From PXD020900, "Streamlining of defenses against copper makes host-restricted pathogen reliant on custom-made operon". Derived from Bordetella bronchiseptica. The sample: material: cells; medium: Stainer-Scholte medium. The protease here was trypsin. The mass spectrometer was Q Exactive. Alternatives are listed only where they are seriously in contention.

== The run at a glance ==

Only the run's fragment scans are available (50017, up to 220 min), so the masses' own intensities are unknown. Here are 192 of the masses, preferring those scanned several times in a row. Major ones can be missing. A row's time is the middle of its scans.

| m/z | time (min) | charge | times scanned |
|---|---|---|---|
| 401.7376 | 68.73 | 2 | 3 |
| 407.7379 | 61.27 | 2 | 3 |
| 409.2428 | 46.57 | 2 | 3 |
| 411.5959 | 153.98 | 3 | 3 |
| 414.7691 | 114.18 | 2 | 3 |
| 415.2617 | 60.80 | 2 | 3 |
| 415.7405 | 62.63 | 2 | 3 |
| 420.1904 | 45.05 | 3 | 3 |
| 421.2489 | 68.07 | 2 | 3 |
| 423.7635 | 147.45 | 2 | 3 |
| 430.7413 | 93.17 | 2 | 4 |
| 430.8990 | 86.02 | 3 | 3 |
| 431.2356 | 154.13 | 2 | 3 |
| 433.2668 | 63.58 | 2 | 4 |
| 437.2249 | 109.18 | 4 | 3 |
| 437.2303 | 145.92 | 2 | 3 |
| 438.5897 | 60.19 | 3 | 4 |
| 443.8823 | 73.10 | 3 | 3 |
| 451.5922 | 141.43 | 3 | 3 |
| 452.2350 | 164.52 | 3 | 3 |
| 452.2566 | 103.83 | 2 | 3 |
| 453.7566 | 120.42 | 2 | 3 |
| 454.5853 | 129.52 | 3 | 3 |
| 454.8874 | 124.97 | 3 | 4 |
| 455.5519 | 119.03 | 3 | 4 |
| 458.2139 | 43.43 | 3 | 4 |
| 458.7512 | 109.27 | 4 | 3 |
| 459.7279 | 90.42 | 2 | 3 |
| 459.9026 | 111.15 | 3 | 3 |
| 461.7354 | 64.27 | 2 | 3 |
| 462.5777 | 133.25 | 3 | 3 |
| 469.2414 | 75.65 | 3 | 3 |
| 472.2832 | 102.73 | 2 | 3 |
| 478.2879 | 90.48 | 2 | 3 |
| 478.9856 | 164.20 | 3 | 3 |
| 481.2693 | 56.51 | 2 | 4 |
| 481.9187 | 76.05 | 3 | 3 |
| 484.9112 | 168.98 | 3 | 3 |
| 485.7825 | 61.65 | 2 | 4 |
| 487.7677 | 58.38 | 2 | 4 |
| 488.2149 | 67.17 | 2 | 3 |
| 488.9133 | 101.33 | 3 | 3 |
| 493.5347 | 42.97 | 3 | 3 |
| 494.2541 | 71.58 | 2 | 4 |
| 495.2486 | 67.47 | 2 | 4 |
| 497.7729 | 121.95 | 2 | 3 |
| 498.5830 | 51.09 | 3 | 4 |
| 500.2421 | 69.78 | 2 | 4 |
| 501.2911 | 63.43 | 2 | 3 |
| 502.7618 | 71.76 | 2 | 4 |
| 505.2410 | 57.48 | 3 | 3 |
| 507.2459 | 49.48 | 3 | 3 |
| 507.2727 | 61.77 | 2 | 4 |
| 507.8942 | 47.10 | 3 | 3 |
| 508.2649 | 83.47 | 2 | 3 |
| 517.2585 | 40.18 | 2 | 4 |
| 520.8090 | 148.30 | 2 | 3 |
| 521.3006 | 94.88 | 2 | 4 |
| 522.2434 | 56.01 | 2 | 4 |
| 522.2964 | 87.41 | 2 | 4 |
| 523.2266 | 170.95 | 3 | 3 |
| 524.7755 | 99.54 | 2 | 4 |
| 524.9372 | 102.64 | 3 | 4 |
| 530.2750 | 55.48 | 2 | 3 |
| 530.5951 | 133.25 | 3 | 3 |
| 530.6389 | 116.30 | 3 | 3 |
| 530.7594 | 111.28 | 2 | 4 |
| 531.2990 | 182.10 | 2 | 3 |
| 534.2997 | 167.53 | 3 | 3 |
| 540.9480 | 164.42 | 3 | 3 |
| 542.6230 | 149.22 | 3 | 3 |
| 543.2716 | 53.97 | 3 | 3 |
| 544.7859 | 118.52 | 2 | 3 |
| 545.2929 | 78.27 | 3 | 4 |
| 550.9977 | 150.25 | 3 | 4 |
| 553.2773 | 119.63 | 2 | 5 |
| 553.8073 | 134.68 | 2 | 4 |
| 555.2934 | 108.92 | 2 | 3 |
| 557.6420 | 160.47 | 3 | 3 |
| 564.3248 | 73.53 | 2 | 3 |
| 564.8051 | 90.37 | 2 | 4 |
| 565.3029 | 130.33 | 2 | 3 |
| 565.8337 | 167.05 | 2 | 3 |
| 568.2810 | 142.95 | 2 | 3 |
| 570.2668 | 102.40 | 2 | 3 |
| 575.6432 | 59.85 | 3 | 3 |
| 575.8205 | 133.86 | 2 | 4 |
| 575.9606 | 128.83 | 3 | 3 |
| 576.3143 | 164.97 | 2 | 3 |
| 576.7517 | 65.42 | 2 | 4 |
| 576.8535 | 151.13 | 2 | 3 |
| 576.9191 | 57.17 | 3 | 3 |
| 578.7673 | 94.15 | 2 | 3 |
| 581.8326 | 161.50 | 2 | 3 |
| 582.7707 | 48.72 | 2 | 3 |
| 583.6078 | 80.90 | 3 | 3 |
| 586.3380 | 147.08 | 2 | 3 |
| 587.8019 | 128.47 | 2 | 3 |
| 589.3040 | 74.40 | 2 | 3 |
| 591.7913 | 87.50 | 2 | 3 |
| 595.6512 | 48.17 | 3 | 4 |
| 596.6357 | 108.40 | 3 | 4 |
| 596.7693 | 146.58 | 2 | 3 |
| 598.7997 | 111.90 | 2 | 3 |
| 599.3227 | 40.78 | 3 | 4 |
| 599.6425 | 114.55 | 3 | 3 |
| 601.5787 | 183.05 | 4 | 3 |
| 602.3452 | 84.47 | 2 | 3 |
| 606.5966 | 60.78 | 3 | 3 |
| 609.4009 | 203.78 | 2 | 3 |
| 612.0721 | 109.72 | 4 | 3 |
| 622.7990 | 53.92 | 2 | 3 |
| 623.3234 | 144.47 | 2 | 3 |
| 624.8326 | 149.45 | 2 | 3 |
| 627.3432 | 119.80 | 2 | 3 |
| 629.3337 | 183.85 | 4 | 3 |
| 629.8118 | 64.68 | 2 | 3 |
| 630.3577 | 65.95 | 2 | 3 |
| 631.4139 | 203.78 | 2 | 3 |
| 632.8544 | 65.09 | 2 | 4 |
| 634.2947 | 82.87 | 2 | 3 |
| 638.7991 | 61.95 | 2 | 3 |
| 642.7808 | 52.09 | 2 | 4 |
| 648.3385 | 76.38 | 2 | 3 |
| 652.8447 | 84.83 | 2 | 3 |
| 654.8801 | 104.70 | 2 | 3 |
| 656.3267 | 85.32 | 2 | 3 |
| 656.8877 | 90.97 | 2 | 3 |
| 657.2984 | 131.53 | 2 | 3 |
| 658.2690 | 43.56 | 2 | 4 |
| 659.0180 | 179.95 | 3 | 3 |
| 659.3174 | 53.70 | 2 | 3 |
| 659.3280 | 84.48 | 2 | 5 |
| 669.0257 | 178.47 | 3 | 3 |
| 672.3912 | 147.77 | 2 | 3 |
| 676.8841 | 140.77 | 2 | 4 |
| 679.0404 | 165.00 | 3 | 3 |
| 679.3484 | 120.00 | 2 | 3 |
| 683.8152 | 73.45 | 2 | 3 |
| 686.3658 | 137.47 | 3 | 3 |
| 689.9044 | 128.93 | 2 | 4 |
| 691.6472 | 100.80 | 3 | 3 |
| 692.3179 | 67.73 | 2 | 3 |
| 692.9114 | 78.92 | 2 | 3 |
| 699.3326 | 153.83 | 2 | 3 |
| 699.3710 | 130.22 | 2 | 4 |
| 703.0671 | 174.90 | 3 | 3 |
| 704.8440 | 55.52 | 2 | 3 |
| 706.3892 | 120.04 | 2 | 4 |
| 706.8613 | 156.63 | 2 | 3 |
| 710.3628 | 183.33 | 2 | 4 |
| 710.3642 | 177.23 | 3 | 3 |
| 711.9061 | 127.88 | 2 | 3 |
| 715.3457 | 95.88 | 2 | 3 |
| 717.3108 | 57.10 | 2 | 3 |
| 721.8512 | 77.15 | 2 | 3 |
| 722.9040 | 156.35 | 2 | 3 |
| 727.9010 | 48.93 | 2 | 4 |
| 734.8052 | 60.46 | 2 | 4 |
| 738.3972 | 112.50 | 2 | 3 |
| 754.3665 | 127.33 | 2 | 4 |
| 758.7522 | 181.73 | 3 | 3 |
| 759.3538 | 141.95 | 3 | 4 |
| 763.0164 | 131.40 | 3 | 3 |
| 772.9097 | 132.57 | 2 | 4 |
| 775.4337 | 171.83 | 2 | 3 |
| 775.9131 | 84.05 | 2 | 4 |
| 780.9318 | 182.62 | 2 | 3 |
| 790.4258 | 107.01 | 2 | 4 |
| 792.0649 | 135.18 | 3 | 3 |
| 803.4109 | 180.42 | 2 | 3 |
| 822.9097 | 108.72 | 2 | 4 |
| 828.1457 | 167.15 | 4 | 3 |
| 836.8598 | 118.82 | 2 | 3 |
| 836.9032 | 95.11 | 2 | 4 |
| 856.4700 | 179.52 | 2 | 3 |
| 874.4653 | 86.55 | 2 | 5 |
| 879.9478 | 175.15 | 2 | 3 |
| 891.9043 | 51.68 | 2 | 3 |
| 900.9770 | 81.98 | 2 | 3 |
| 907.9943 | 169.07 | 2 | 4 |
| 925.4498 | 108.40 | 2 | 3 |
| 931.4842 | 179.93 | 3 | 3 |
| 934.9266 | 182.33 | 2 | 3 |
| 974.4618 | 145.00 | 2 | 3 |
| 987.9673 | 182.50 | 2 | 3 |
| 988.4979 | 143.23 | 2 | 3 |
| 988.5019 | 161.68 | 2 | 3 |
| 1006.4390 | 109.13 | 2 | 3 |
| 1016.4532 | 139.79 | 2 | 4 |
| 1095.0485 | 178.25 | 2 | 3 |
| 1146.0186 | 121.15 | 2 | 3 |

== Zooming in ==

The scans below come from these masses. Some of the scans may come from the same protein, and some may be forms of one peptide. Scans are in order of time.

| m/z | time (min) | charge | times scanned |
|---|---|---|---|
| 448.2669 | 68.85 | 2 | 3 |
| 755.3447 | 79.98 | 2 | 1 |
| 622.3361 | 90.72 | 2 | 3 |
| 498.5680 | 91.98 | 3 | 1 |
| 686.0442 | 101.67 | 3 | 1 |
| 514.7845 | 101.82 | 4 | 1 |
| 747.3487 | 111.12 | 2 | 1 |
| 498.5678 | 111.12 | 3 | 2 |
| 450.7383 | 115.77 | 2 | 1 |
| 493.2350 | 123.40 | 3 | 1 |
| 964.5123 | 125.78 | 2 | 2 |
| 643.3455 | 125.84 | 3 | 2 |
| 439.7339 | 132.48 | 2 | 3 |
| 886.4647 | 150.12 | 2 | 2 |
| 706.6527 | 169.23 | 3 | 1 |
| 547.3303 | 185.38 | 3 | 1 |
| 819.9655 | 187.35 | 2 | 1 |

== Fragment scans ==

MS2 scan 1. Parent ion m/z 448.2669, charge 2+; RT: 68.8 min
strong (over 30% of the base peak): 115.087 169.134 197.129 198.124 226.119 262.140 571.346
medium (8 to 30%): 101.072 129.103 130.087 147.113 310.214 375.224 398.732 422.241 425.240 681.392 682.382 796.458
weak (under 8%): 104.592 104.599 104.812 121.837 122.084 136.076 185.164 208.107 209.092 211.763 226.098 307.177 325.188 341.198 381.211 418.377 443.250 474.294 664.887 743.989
Peak annotations: 147.113: y1, 262.140: y2, 375.224: y3, 474.294: y4, 571.346: y5, 796.458: y7, 398.732: y7^2+, 197.129: b2, 325.188: b3, 422.241: b4, 129.103: y1-H2O, 130.087: y1-NH3, 681.392: y6-H2O, 682.382: y6-NH3, 341.198: y6-H2O^2+, 307.177: b3-H2O, 169.134: a2, 198.124: int PQ-CO, 226.119: int PQ, 310.214: int PVI, 425.240: int PVID, 101.072: imm(Q)
Interpretation: VPQPVIDK, 99%

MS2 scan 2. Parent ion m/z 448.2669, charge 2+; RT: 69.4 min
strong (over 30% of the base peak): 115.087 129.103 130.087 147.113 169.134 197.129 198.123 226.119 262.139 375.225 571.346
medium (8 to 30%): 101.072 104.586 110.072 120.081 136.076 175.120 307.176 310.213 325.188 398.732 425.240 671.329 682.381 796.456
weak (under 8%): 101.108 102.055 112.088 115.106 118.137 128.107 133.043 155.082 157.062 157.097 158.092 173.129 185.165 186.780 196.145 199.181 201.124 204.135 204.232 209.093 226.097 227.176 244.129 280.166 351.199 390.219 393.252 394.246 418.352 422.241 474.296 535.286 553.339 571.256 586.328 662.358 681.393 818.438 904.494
The same precursor as scan 1. The peaks in common include that scan's b4, y1, y2, y3, y4, y5, y7 and y7^2+.
Peak annotations: 147.113: y1, 262.139: y2, 375.225: y3, 474.296: y4, 571.346: y5, 796.456: y7, 398.732: y7^2+, 197.129: b2, 325.188: b3, 422.241: b4, 129.103: y1-H2O, 130.087: y1-NH3, 244.129: y2-H2O, 553.339: y5-H2O, 681.393: y6-H2O, 682.381: y6-NH3, 390.219: y7-NH3^2+, 307.176: b3-H2O, 169.134: a2, 394.246: a4, 198.123: int PQ-CO, 226.119: int PQ, 310.213: int PVI, 425.240: int PVID, 101.072: imm(Q), 101.108: imm(K)
Interpretation: VPQPVIDK, 99%

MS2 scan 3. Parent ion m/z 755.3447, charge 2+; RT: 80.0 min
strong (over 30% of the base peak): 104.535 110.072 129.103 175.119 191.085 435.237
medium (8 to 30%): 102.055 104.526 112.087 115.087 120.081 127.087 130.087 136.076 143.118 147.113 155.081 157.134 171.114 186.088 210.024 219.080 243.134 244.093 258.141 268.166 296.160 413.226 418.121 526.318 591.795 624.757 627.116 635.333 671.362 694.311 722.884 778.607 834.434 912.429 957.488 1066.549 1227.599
Peak annotations: 175.119: y1, 435.237: y3, 671.362: y5, 219.080: b2, 155.081: b2-CH4SO, 191.085: a2, 110.072: imm(H), 112.087: imm(R-NH3), 136.076: imm(Y)
Interpretation: M(+15.99)ASGTDLM(+15.99)HVPYR, 90%

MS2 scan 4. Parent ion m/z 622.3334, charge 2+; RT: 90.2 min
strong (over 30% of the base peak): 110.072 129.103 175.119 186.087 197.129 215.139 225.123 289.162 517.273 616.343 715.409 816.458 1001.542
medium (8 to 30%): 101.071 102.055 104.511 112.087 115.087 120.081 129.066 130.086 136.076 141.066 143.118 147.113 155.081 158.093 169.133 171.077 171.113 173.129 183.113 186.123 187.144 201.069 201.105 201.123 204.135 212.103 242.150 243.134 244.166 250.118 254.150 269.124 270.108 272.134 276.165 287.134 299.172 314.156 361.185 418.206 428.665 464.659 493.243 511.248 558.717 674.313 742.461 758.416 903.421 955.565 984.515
Peak annotations: 175.119: y1, 289.162: y2, 418.206: y3, 517.273: y4, 616.343: y5, 715.409: y6, 816.458: y7, 1001.542: y9, 243.134: b2, 158.093: y1-NH3, 272.134: y2-NH3, 984.515: y9-NH3, 225.123: b2-H2O, 511.248: b5-H2O, 102.055: a1, 215.139: a2, 143.118: int LG-CO, 171.113: int LG, 173.129: int TV-CO, 183.113: int TV-H2O, 186.087: int GQ, 201.123: int TV, 269.124: int GQT-H2O, 287.134: int GQT, 299.172: int LGQ, 101.071: imm(Q), 112.087: imm(R-NH3)
Interpretation: ELGQTVVVENR, 99%

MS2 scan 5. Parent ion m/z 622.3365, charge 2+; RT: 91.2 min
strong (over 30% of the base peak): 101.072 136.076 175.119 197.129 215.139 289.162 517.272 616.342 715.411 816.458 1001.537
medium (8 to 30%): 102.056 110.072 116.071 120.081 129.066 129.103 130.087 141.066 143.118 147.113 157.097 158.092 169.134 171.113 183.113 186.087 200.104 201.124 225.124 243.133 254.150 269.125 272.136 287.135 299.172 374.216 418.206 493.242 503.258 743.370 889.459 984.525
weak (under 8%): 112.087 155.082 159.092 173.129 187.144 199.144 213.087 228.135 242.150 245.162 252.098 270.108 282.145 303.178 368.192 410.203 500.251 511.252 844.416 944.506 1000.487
The same precursor as scan 4. The peaks in common include scan 4's y1, y2, y3, y4, y5, y6, y7 and y9.
Peak annotations: 175.119: y1, 289.162: y2, 418.206: y3, 517.272: y4, 616.342: y5, 715.411: y6, 816.458: y7, 944.506: y8, 1001.537: y9, 243.133: b2, 158.092: y1-NH3, 272.136: y2-NH3, 500.251: y4-NH3, 225.124: b2-H2O, 282.145: b3-H2O, 410.203: b4-H2O, 511.252: b5-H2O, 102.056: a1, 215.139: a2, 143.118: int LG-CO, 171.113: int LG, 173.129: int TV-CO, 183.113: int TV-H2O, 186.087: int GQ, 199.144: int VV, 201.124: int TV, 269.125: int GQT-H2O, 287.135: int GQT, 299.172: int LGQ, 101.072: imm(Q), 112.087: imm(R-NH3)
Interpretation: ELGQTVVVENR, 99%

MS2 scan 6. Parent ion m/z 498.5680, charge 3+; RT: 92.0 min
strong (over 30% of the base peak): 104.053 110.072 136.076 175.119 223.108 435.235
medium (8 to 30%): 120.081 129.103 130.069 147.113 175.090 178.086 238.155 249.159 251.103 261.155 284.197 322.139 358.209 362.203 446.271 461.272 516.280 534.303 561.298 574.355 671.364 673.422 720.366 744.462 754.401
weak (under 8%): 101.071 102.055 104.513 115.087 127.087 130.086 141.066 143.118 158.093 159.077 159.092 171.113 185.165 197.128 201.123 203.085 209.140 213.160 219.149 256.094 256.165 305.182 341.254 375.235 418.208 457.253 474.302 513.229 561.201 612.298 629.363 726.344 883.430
Compared with scan 3, this peptide measures about 15.99 Da lighter. Shared peaks include that scan's y1, y3 and y5. Moved by the same mass: scan 3's b2 to 203.085.
Peak annotations: 175.119: y1, 435.235: y3, 534.303: y4, 671.364: y5, 203.085: b2, 158.093: y1-NH3, 418.208: y3-NH3, 754.401: y6-CH4SO, 175.090: a2, 104.053: imm(M), 110.072: imm(H), 136.076: imm(Y)
Interpretation: MASGTDLM(+15.99)HVPYR, 80%; M(+15.99)ASGTDLMHVPYR, 10%
The fragments leave the site open.

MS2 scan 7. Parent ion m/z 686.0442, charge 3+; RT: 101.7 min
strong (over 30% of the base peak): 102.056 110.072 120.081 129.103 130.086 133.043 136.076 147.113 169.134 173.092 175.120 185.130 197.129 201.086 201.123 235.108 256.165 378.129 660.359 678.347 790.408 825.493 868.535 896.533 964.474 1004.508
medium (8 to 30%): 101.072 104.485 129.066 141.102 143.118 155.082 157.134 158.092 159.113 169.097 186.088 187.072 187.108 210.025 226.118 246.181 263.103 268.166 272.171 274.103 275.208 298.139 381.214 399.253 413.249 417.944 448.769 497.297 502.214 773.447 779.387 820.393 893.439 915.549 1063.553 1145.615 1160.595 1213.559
Peak annotations: 147.113: y1, 381.214: y3, 678.347: y6, 779.387: y7, 893.439: y8, 964.474: y9, 1063.553: y10, 1160.595: y11, 825.493: b8, 413.249: b8^2+, 896.533: b9, 448.769: b9^2+, 497.297: b10^2+, 129.103: y1-H2O, 130.086: y1-NH3, 201.123: y2-NH3, 868.535: a9, 268.166: int APV, 298.139: int PAE, 102.056: imm(E), 136.076: imm(Y)
Interpretation: KRLEGLGAAPVANTPAEYAK, 90%

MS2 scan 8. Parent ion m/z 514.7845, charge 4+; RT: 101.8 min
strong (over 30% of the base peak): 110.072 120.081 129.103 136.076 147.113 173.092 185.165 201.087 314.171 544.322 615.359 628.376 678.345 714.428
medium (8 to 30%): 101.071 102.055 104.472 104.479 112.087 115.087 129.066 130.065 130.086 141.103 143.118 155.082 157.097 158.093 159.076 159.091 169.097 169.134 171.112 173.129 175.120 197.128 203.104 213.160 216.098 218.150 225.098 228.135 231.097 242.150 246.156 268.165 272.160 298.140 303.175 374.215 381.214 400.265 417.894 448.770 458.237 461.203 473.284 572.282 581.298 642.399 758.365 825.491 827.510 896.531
Same neutral mass as scan 7, in a different charge state and at about the same time. Recurring here: that scan's b8, b9, b9^2+, y1, y3 and y6.
Peak annotations: 147.113: y1, 218.150: y2, 381.214: y3, 581.298: y5, 678.345: y6, 825.491: b8, 896.531: b9, 448.770: b9^2+, 129.103: y1-H2O, 130.086: y1-NH3, 102.055: imm(E), 112.087: imm(R-NH3), 136.076: imm(Y)
Interpretation: KRLEGLGAAPVANTPAEYAK, 90%
Probable second peptide in the scan: AELVAAVAAGR, charge 2, m/z 514.30; its peaks: 175.120: y1, 201.087: b2, 303.175: y3, 314.171: b3, 374.215: y4, 473.284: y5, 544.322: y6, 615.359: y7, 714.428: y8, 827.510: y9

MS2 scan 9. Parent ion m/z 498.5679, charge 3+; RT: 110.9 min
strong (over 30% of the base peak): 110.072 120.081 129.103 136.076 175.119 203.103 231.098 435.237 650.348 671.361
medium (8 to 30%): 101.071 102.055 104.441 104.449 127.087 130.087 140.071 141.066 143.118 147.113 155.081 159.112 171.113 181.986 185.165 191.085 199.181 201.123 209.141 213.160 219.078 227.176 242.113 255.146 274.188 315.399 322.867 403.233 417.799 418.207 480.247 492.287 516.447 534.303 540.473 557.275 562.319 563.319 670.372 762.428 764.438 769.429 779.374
Against scan 3, this peptide measures about 15.99 Da lighter. Recurring here: scan 3's b2, y1, y3 and y5.
Peak annotations: 175.119: y1, 435.237: y3, 534.303: y4, 671.361: y5, 219.078: b2, 418.207: y3-NH3, 557.275: y9-H2O^2+, 155.081: b2-CH4SO, 242.113: b3-CH4SO, 191.085: a2, 110.072: imm(H), 136.076: imm(Y)
Interpretation: M(+15.99)ASGTDLMHVPYR, 70%; MASGTDLM(+15.99)HVPYR, 20%
The fragments leave the site open.

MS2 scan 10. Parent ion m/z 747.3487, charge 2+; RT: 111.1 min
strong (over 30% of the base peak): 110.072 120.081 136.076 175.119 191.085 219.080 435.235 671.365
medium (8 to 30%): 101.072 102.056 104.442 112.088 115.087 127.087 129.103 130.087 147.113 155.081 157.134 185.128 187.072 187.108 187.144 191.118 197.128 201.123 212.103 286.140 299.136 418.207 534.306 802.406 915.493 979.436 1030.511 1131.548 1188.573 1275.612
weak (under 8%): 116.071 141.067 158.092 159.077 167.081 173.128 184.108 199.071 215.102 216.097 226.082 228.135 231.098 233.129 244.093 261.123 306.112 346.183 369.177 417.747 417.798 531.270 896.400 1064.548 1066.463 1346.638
Relative to scan 3, the neutral mass is about 15.99 Da lighter. The peaks in common include that scan's b2, y1, y3 and y5.
Peak annotations: 175.119: y1, 435.235: y3, 534.306: y4, 671.365: y5, 802.406: y6, 915.493: y7, 1030.511: y8, 1131.548: y9, 1188.573: y10, 1275.612: y11, 1346.638: y12, 219.080: b2, 306.112: b3, 158.092: y1-NH3, 418.207: y3-NH3, 155.081: b2-CH4SO, 299.136: b4-CH4SO, 191.085: a2, 141.067: int AS-H2O, 159.077: int AS, 197.128: int VP, 216.097: int ASG, 233.129: int PY-CO, 261.123: int PY, 110.072: imm(H), 112.088: imm(R-NH3), 136.076: imm(Y)
Interpretation: M(+15.99)ASGTDLMHVPYR, 99%

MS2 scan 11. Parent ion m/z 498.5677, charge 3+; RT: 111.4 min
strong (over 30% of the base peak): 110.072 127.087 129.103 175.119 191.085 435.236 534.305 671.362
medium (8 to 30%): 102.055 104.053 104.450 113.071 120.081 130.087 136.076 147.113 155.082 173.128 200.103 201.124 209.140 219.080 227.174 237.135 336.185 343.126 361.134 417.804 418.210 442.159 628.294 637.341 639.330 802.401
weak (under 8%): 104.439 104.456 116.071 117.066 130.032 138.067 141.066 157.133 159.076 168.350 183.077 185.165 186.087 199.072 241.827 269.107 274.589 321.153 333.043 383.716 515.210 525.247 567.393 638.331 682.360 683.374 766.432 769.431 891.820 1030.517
The same neutral mass as scan 10, at another charge and at about the same time. The peaks in common include scan 10's b2, y1, y3, y4, y5, y6 and y8.
Peak annotations: 175.119: y1, 435.236: y3, 534.305: y4, 671.362: y5, 336.185: y5^2+, 802.401: y6, 1030.517: y8, 219.080: b2, 321.153: y2-NH3, 418.210: y3-NH3, 155.082: b2-CH4SO, 515.210: b6-CH4SO, 628.294: b7-CH4SO, 191.085: a2, 141.066: int AS-H2O, 159.076: int AS, 209.140: int HV-CO, 237.135: int HV, 269.107: int MH, 361.134: int SGTD, 104.053: imm(M), 110.072: imm(H), 136.076: imm(Y)
Interpretation: M(+15.99)ASGTDLMHVPYR, 99%

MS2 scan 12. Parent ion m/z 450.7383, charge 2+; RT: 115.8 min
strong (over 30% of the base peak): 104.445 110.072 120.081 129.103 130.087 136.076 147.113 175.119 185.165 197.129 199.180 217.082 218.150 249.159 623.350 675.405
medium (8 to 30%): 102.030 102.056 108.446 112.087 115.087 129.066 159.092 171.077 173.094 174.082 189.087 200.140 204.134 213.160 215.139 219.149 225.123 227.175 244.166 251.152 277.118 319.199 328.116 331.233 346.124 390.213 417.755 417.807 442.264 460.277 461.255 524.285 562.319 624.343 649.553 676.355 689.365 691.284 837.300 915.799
Peak annotations: 147.113: y1, 218.150: y2, 331.233: y3, 460.277: y4, 676.355: y6, 225.123: b2, 129.103: y1-H2O, 130.087: y1-NH3, 200.140: y2-H2O, 442.264: y4-H2O, 197.129: a2, 328.116: int SEE-H2O, 346.124: int SEE, 102.056: imm(E)
Interpretation: (-17.03)-QISEEIAK, 99%

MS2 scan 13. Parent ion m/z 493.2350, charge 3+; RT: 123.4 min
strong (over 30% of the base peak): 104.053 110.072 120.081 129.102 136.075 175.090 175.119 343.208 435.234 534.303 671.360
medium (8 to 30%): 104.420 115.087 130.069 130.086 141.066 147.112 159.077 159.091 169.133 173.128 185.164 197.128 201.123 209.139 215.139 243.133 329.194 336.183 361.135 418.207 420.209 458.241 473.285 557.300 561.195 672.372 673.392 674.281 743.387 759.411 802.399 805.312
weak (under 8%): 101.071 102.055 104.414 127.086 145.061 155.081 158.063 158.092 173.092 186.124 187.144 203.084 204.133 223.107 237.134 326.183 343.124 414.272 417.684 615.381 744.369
Relative to scan 11, the neutral mass is about 16.00 Da lighter. Recurring here: scan 11's y1, y3, y4, y5, y5^2+ and y6. Moved by the same mass: that scan's b2 to 203.084.
Peak annotations: 175.119: y1, 435.234: y3, 534.303: y4, 671.360: y5, 336.183: y5^2+, 802.399: y6, 458.241: y7^2+, 203.084: b2, 158.092: y1-NH3, 418.207: y3-NH3, 175.090: a2, 141.066: int AS-H2O, 145.061: int SG, 159.077: int AS, 169.133: int VP-CO, 197.128: int VP, 209.139: int HV-CO, 237.134: int HV, 361.135: int SGTD, 104.053: imm(M), 110.072: imm(H), 136.075: imm(Y)
Interpretation: MASGTDLMHVPYR, 99%

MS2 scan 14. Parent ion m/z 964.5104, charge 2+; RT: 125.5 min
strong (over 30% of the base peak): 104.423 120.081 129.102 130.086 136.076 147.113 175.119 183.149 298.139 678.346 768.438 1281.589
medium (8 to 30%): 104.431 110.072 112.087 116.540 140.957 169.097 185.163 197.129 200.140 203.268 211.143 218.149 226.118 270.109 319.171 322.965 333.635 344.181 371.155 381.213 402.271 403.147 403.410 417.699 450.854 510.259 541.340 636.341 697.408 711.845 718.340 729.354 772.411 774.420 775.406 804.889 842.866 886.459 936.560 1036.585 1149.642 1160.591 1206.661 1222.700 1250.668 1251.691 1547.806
Against scan 8, this peptide measures about 128.10 Da lighter. The peaks in common include scan 8's y1, y2, y3 and y6. Moved by the same mass: that scan's b9 to 768.438 (b8 here).
Peak annotations: 147.113: y1, 218.149: y2, 381.213: y3, 510.259: y4, 678.346: y6, 1160.591: y11, 886.459: y18^2+, 697.408: b7, 768.438: b8, 1149.642: b12, 1250.668: b13, 1547.806: b16, 774.420: b16^2+, 129.102: y1-H2O, 130.086: y1-NH3, 200.140: y2-H2O, 298.139: int PAE, 112.087: imm(R-NH3), 136.076: imm(Y)
Interpretation: RLEGLGAAPVANTPAEYAK, 99%

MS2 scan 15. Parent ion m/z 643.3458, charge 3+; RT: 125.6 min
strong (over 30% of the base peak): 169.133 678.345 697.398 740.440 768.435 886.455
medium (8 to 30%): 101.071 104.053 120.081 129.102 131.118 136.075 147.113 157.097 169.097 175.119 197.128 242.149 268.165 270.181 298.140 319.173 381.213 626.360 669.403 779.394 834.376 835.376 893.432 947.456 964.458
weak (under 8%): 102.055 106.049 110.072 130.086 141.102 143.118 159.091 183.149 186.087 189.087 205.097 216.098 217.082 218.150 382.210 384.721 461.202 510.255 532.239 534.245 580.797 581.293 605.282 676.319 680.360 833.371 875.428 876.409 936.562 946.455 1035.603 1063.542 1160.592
Same neutral mass as scan 14, in a different charge state and at about the same time. The peaks in common include scan 14's b8, y1, y2, y3, y4, y6, y11 and y18^2+.
Peak annotations: 147.113: y1, 218.150: y2, 381.213: y3, 510.255: y4, 581.293: y5, 678.345: y6, 779.394: y7, 893.432: y8, 1063.542: y10, 1160.592: y11, 580.797: y11^2+, 886.455: y18^2+, 626.360: b6, 697.398: b7, 768.435: b8, 384.721: b8^2+, 1035.603: b11, 129.102: y1-H2O, 130.086: y1-NH3, 875.428: y8-H2O, 876.409: y8-NH3, 946.455: y9-H2O, 947.456: y9-NH3, 382.210: b3-NH3, 669.403: a7, 740.440: a8, 141.102: int AP-CO, 169.097: int AP, 169.133: int PV-CO, 186.087: int AN, 197.128: int PV, 216.098: int NT, 242.149: int LGA, 268.165: int APV, 298.140: int PAE, 461.202: int PAEY, 532.239: int PAEYA, 102.055: imm(E), 136.075: imm(Y)
Interpretation: RLEGLGAAPVANTPAEYAK, 99%

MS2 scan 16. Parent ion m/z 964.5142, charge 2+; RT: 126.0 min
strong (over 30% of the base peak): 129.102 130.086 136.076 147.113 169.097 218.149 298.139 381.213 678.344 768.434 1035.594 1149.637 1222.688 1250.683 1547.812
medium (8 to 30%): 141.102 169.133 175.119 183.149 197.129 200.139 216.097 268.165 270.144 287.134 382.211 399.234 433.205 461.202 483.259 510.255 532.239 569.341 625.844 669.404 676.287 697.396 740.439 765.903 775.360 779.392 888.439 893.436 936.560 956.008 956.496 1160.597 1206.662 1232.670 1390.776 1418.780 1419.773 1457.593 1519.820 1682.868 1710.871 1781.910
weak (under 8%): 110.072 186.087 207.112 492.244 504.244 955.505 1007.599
Same neutral mass as scan 15, at another charge and at about the same time. The peaks in common include scan 15's y1, y2, y3, y4, y6, y7, y8 and y11.
Peak annotations: 147.113: y1, 218.149: y2, 381.213: y3, 510.255: y4, 678.344: y6, 779.392: y7, 893.436: y8, 1160.597: y11, 399.234: b3, 569.341: b5, 697.396: b7, 768.434: b8, 1035.594: b11, 1149.637: b12, 1250.683: b13, 625.844: b13^2+, 1418.780: b15, 1547.812: b16, 1710.871: b17, 1781.910: b18, 129.102: y1-H2O, 130.086: y1-NH3, 200.139: y2-H2O, 492.244: y4-H2O, 382.211: b3-NH3, 1232.670: b13-H2O, 765.903: b16-NH3^2+, 669.404: a7, 740.439: a8, 1007.599: a11, 1222.688: a13, 1390.776: a15, 1519.820: a16, 955.505: precursor-H2O^2+, 956.008: precursor-NH3^2+, 141.102: int AP-CO, 169.097: int AP, 169.133: int PV-CO, 186.087: int AN, 197.129: int PV, 216.097: int NT, 268.165: int APV, 270.144: int TPA, 287.134: int ANT, 298.139: int PAE, 461.202: int PAEY, 483.259: int PVANT, 532.239: int PAEYA, 136.076: imm(Y), 1419.773: b15 13C
Interpretation: RLEGLGAAPVANTPAEYAK, 99%

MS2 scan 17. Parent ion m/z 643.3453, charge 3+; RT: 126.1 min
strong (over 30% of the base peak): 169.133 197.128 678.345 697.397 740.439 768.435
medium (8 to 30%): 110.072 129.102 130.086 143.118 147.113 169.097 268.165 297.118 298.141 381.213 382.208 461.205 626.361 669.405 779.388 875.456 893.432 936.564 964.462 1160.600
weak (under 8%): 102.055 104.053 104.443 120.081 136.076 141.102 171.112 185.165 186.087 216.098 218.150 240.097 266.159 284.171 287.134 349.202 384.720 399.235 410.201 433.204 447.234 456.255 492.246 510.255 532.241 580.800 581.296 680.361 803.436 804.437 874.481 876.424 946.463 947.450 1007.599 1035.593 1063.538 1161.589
Same neutral mass as scan 16, in a different charge state and at about the same time. Recurring here: that scan's y1, y2, y3, y4, y6, y7, y8 and y11.
Peak annotations: 147.113: y1, 218.150: y2, 381.213: y3, 510.255: y4, 581.296: y5, 678.345: y6, 779.388: y7, 893.432: y8, 964.462: y9, 1063.538: y10, 1160.600: y11, 580.800: y11^2+, 399.235: b3, 456.255: b4, 626.361: b6, 697.397: b7, 349.202: b7^2+, 768.435: b8, 384.720: b8^2+, 1035.593: b11, 129.102: y1-H2O, 130.086: y1-NH3, 492.246: y4-H2O, 946.463: y9-H2O, 947.450: y9-NH3, 382.208: b3-NH3, 669.405: a7, 740.439: a8, 1007.599: a11, 141.102: int AP-CO, 143.118: int GL-CO, 169.097: int AP, 169.133: int PV-CO, 171.112: int GL, 186.087: int AN, 197.128: int PV, 216.098: int NT, 268.165: int APV, 287.134: int ANT, 298.141: int PAE, 461.205: int PAEY, 532.241: int PAEYA, 102.055: imm(E), 136.076: imm(Y)
Interpretation: RLEGLGAAPVANTPAEYAK, 99%

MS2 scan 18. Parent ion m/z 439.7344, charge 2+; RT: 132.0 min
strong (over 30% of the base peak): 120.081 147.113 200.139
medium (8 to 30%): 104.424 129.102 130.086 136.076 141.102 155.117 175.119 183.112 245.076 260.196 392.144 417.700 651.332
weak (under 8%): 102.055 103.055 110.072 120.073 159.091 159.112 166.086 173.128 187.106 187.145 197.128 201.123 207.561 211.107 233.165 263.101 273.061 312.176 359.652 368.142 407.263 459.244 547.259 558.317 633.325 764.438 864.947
Peak annotations: 147.113: y1, 260.196: y2, 407.263: y3, 651.332: y5, 129.102: y1-H2O, 130.086: y1-NH3, 633.325: y5-H2O, 211.107: b2-NH3, 200.139: a2, 245.076: int ED, 263.101: int DF, 392.144: int EDF, 102.055: imm(E), 120.081: imm(F)
Interpretation: NIEDFIK, 90%

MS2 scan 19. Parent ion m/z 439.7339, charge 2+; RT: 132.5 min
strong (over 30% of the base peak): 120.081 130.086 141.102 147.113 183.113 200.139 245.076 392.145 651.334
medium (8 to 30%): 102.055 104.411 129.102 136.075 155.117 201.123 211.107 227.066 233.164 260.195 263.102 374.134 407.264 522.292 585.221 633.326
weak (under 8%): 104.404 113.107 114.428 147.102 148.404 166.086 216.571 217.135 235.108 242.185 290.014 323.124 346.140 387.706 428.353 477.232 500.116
The same precursor as scan 18. Recurring here: scan 18's y1, y2, y3 and y5.
Peak annotations: 147.113: y1, 260.195: y2, 407.264: y3, 522.292: y4, 651.334: y5, 129.102: y1-H2O, 130.086: y1-NH3, 242.185: y2-H2O, 633.326: y5-H2O, 211.107: b2-NH3, 200.139: a2, 227.066: int ED-H2O, 235.108: int DF-CO, 245.076: int ED, 263.102: int DF, 374.134: int EDF-H2O, 392.145: int EDF, 102.055: imm(E), 120.081: imm(F)
Interpretation: NIEDFIK, 99%

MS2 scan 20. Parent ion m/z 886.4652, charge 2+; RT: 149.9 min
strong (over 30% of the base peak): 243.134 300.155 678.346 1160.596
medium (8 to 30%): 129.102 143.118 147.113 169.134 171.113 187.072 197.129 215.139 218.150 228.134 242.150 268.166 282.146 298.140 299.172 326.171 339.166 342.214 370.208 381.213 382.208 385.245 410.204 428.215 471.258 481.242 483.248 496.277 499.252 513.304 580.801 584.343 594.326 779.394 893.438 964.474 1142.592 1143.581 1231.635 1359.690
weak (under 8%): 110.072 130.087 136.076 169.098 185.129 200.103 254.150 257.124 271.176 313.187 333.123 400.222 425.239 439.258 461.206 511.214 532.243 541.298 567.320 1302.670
Against scan 14, this peptide measures about 156.09 Da lighter. Recurring here: scan 14's y1, y2, y3, y6 and y11.
Peak annotations: 147.113: y1, 218.150: y2, 381.213: y3, 678.346: y6, 779.394: y7, 893.438: y8, 964.474: y9, 1160.596: y11, 580.801: y11^2+, 1231.635: y12, 1302.670: y13, 1359.690: y14, 243.134: b2, 300.155: b3, 541.298: b6, 129.102: y1-H2O, 130.087: y1-NH3, 1142.592: y11-H2O, 282.146: b3-H2O, 594.326: b7-H2O, 215.139: a2, 513.304: a6, 143.118: int GL-CO, 169.098: int AP, 169.134: int PV-CO, 171.113: int GL, 187.072: int EG, 197.129: int PV, 200.103: int GAA, 228.134: int GLG, 242.150: int LGA, 268.166: int APV, 298.140: int PAE, 299.172: int GLGA, 313.187: int LGAA, 382.208: int PVAN, 461.206: int PAEY, 532.243: int PAEYA, 136.076: imm(Y)
Interpretation: LEGLGAAPVANTPAEYAK, 99%

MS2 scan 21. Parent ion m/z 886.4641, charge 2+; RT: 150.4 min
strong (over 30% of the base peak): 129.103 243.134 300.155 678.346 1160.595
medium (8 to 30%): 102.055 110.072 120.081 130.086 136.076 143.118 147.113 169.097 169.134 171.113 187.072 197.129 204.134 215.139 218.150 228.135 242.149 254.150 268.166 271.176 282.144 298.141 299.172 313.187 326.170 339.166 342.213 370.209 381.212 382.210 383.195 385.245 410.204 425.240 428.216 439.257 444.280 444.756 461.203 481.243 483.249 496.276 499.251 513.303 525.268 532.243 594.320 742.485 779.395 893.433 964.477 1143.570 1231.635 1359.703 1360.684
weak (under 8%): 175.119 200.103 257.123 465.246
Same precursor as scan 20. Shared peaks include that scan's y3, y6, y7, y8, y9, y11, y12 and y14.
Peak annotations: 147.113: y1, 218.150: y2, 381.212: y3, 678.346: y6, 779.395: y7, 893.433: y8, 964.477: y9, 1160.595: y11, 1231.635: y12, 1359.703: y14, 243.134: b2, 300.155: b3, 129.103: y1-H2O, 130.086: y1-NH3, 1143.570: y11-NH3, 282.144: b3-H2O, 594.320: b7-H2O, 215.139: a2, 143.118: int GL-CO, 169.097: int AP, 169.134: int PV-CO, 171.113: int GL, 187.072: int EG, 197.129: int PV, 200.103: int GAA, 228.135: int GLG, 242.149: int LGA, 268.166: int APV, 298.141: int PAE, 299.172: int GLGA, 313.187: int LGAA, 382.210: int PVAN, 461.203: int PAEY, 532.243: int PAEYA, 102.055: imm(E), 136.076: imm(Y)
Interpretation: LEGLGAAPVANTPAEYAK, 99%

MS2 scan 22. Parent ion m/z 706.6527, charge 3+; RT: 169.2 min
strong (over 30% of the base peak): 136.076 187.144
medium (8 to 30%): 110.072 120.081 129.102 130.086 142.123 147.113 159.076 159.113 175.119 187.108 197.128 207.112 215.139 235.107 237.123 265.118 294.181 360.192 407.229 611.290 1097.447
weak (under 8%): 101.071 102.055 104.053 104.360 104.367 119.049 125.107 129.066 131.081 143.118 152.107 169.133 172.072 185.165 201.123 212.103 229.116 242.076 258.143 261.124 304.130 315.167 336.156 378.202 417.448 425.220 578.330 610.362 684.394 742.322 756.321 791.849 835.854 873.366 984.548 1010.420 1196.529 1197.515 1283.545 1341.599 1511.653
Peak annotations: 147.113: y1, 294.181: y2, 425.220: y3, 611.290: y5, 742.322: y6, 873.366: y7, 1010.420: y8, 1097.447: y9, 1196.529: y10, 1283.545: y11, 1511.653: y14, 756.321: y14^2+, 791.849: y15^2+, 215.139: b2, 378.202: b3, 129.102: y1-H2O, 130.086: y1-NH3, 197.128: b2-H2O, 360.192: b3-H2O, 187.144: a2, 101.071: int AG-CO, 129.066: int AG, 131.081: int AS-CO, 159.076: int AS, 172.072: int GN, 207.112: int YA-CO, 235.107: int YA, 237.123: int TY-CO, 265.118: int TY, 336.156: int TYA, 102.055: imm(E), 104.053: imm(M), 110.072: imm(H), 120.081: imm(F), 136.076: imm(Y)
Interpretation: LTYASAGNGSVSHMMGEMFK, 99%
Probable second peptide in the scan: SVAGIDILHVPYK, charge 2, m/z 706.40; its peaks: 187.108: b2, 258.143: b3, 315.167: b4, 407.229: y3, 984.548: y8

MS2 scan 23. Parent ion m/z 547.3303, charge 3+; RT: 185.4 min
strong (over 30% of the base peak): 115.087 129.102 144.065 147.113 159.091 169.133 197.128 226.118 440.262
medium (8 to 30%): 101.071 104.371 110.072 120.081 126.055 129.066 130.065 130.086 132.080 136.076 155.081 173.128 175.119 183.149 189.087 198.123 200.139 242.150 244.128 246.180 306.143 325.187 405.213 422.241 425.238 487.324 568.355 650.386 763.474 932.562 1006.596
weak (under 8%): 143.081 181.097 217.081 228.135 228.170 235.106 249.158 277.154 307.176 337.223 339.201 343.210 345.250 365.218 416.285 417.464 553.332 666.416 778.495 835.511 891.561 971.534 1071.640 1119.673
Relative to scan 1, this peptide measures about 744.45 Da heavier. Shared peaks include scan 1's b2, b3, b4 and y1. Shifted by that mass: that scan's y2 to 1006.596 (y9 here), y3 to 1119.673 (y10 here).
Peak annotations: 147.113: y1, 246.180: y2, 345.250: y3, 173.128: y3^2+, 416.285: y4, 487.324: y5, 650.386: y6, 763.474: y7, 891.561: y8, 1006.596: y9, 1119.673: y10, 197.128: b2, 325.187: b3, 422.241: b4, 129.102: y1-H2O, 130.086: y1-NH3, 228.170: y2-H2O, 307.176: b3-H2O, 405.213: b4-NH3, 169.133: a2, 242.150: int AAV, 306.143: int YAA, 425.238: int PVID, 553.332: int PVIDK, 666.416: int PVIDKL, 101.071: imm(Q), 136.076: imm(Y)
Interpretation: VPQPVIDKLYAAVVK, 99%

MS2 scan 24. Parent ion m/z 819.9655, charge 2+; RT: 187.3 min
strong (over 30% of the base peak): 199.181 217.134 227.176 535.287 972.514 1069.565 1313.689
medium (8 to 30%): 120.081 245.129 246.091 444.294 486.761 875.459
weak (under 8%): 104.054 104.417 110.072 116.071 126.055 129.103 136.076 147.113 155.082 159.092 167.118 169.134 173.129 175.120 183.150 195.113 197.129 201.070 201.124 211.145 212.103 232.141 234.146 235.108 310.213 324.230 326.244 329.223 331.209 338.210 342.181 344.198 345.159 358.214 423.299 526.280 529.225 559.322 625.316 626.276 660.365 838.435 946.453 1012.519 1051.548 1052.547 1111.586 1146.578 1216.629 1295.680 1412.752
Peak annotations: 175.120: y1, 232.141: y2, 331.209: y3, 444.294: y4, 559.322: y5, 660.365: y6, 875.459: y9, 972.514: y10, 486.761: y10^2+, 1069.565: y11, 535.287: y11^2+, 1216.629: y12, 1313.689: y13, 1412.752: y14, 227.176: b2, 326.244: b3, 423.299: b4, 1051.548: y11-H2O, 1052.547: y11-NH3, 526.280: y11-H2O^2+, 1295.680: y13-H2O, 199.181: a2, 155.082: int PG, 167.118: int PP-CO, 169.134: int VP-CO, 195.113: int PP, 197.129: int VP, 212.103: int PGG, 217.134: int PF-CO, 245.129: int PF, 310.213: int IVP, 342.181: int PFP, 344.198: int VPF, 529.225: int PGGTTD, 120.081: imm(F)
Interpretation: LIVPFPPGGTTDIVGR, 99%

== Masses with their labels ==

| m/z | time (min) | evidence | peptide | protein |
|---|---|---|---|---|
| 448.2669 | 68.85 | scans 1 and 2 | VPQPVIDK | Tripartite tricarboxylate transporter family receptor (A0ABR4RDL2) |
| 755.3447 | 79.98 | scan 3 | M(+15.99)ASGTDLM(+15.99)HVPYR | Tripartite tricarboxylate transporter family receptor (A0ABR4RDL2) |
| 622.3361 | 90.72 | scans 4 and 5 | ELGQTVVVENR | Tripartite tricarboxylate transporter family receptor (A0ABR4RDL2) |
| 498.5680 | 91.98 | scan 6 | MASGTDLM(+15.99)HVPYR (site uncertain) | Tripartite tricarboxylate transporter family receptor (A0ABR4RDL2) |
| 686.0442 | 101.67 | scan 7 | KRLEGLGAAPVANTPAEYAK | Tripartite tricarboxylate transporter family receptor (A0ABR4RDL2) |
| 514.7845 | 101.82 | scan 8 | KRLEGLGAAPVANTPAEYAK | Tripartite tricarboxylate transporter family receptor (A0ABR4RDL2) |
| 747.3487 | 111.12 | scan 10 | M(+15.99)ASGTDLMHVPYR | Tripartite tricarboxylate transporter family receptor (A0ABR4RDL2) |
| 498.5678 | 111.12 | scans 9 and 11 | M(+15.99)ASGTDLMHVPYR | Tripartite tricarboxylate transporter family receptor (A0ABR4RDL2) |
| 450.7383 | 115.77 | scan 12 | (-17.03)-QISEEIAK | Tripartite tricarboxylate transporter family receptor (A0ABR4RDL2) |
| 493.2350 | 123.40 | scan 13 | MASGTDLMHVPYR | Tripartite tricarboxylate transporter family receptor (A0ABR4RDL2) |
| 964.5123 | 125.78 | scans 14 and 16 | RLEGLGAAPVANTPAEYAK | Tripartite tricarboxylate transporter family receptor (A0ABR4RDL2) |
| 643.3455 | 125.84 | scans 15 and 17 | RLEGLGAAPVANTPAEYAK | Tripartite tricarboxylate transporter family receptor (A0ABR4RDL2) |
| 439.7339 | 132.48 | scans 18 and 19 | NIEDFIK | Tripartite tricarboxylate transporter family receptor (A0ABR4RDL2) |
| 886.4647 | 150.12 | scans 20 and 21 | LEGLGAAPVANTPAEYAK | Tripartite tricarboxylate transporter family receptor (A0ABR4RDL2) |
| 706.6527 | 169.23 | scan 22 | LTYASAGNGSVSHMMGEMFK | Tripartite tricarboxylate transporter family receptor (A0ABR4RDL2) |
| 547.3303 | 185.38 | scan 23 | VPQPVIDKLYAAVVK | Tripartite tricarboxylate transporter family receptor (A0ABR4RDL2) |
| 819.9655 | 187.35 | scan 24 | LIVPFPPGGTTDIVGR | Tripartite tricarboxylate transporter family receptor (A0ABR4RDL2) |

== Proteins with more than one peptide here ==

- Scans 1, 2, 3, 4, 5, 6, 7, 8, 9, 10, 11, 12, 13, 14, 15, 16, 17, 18, 19, 20, 21, 22, 23 and 24: 11 peptides of Tripartite tricarboxylate transporter family receptor (L490_1740, A0ABR4RDL2). These scans cover residues 38-53, 62-72, 143-149, 158-190, 265-279 and 288-315 of its 328 residues.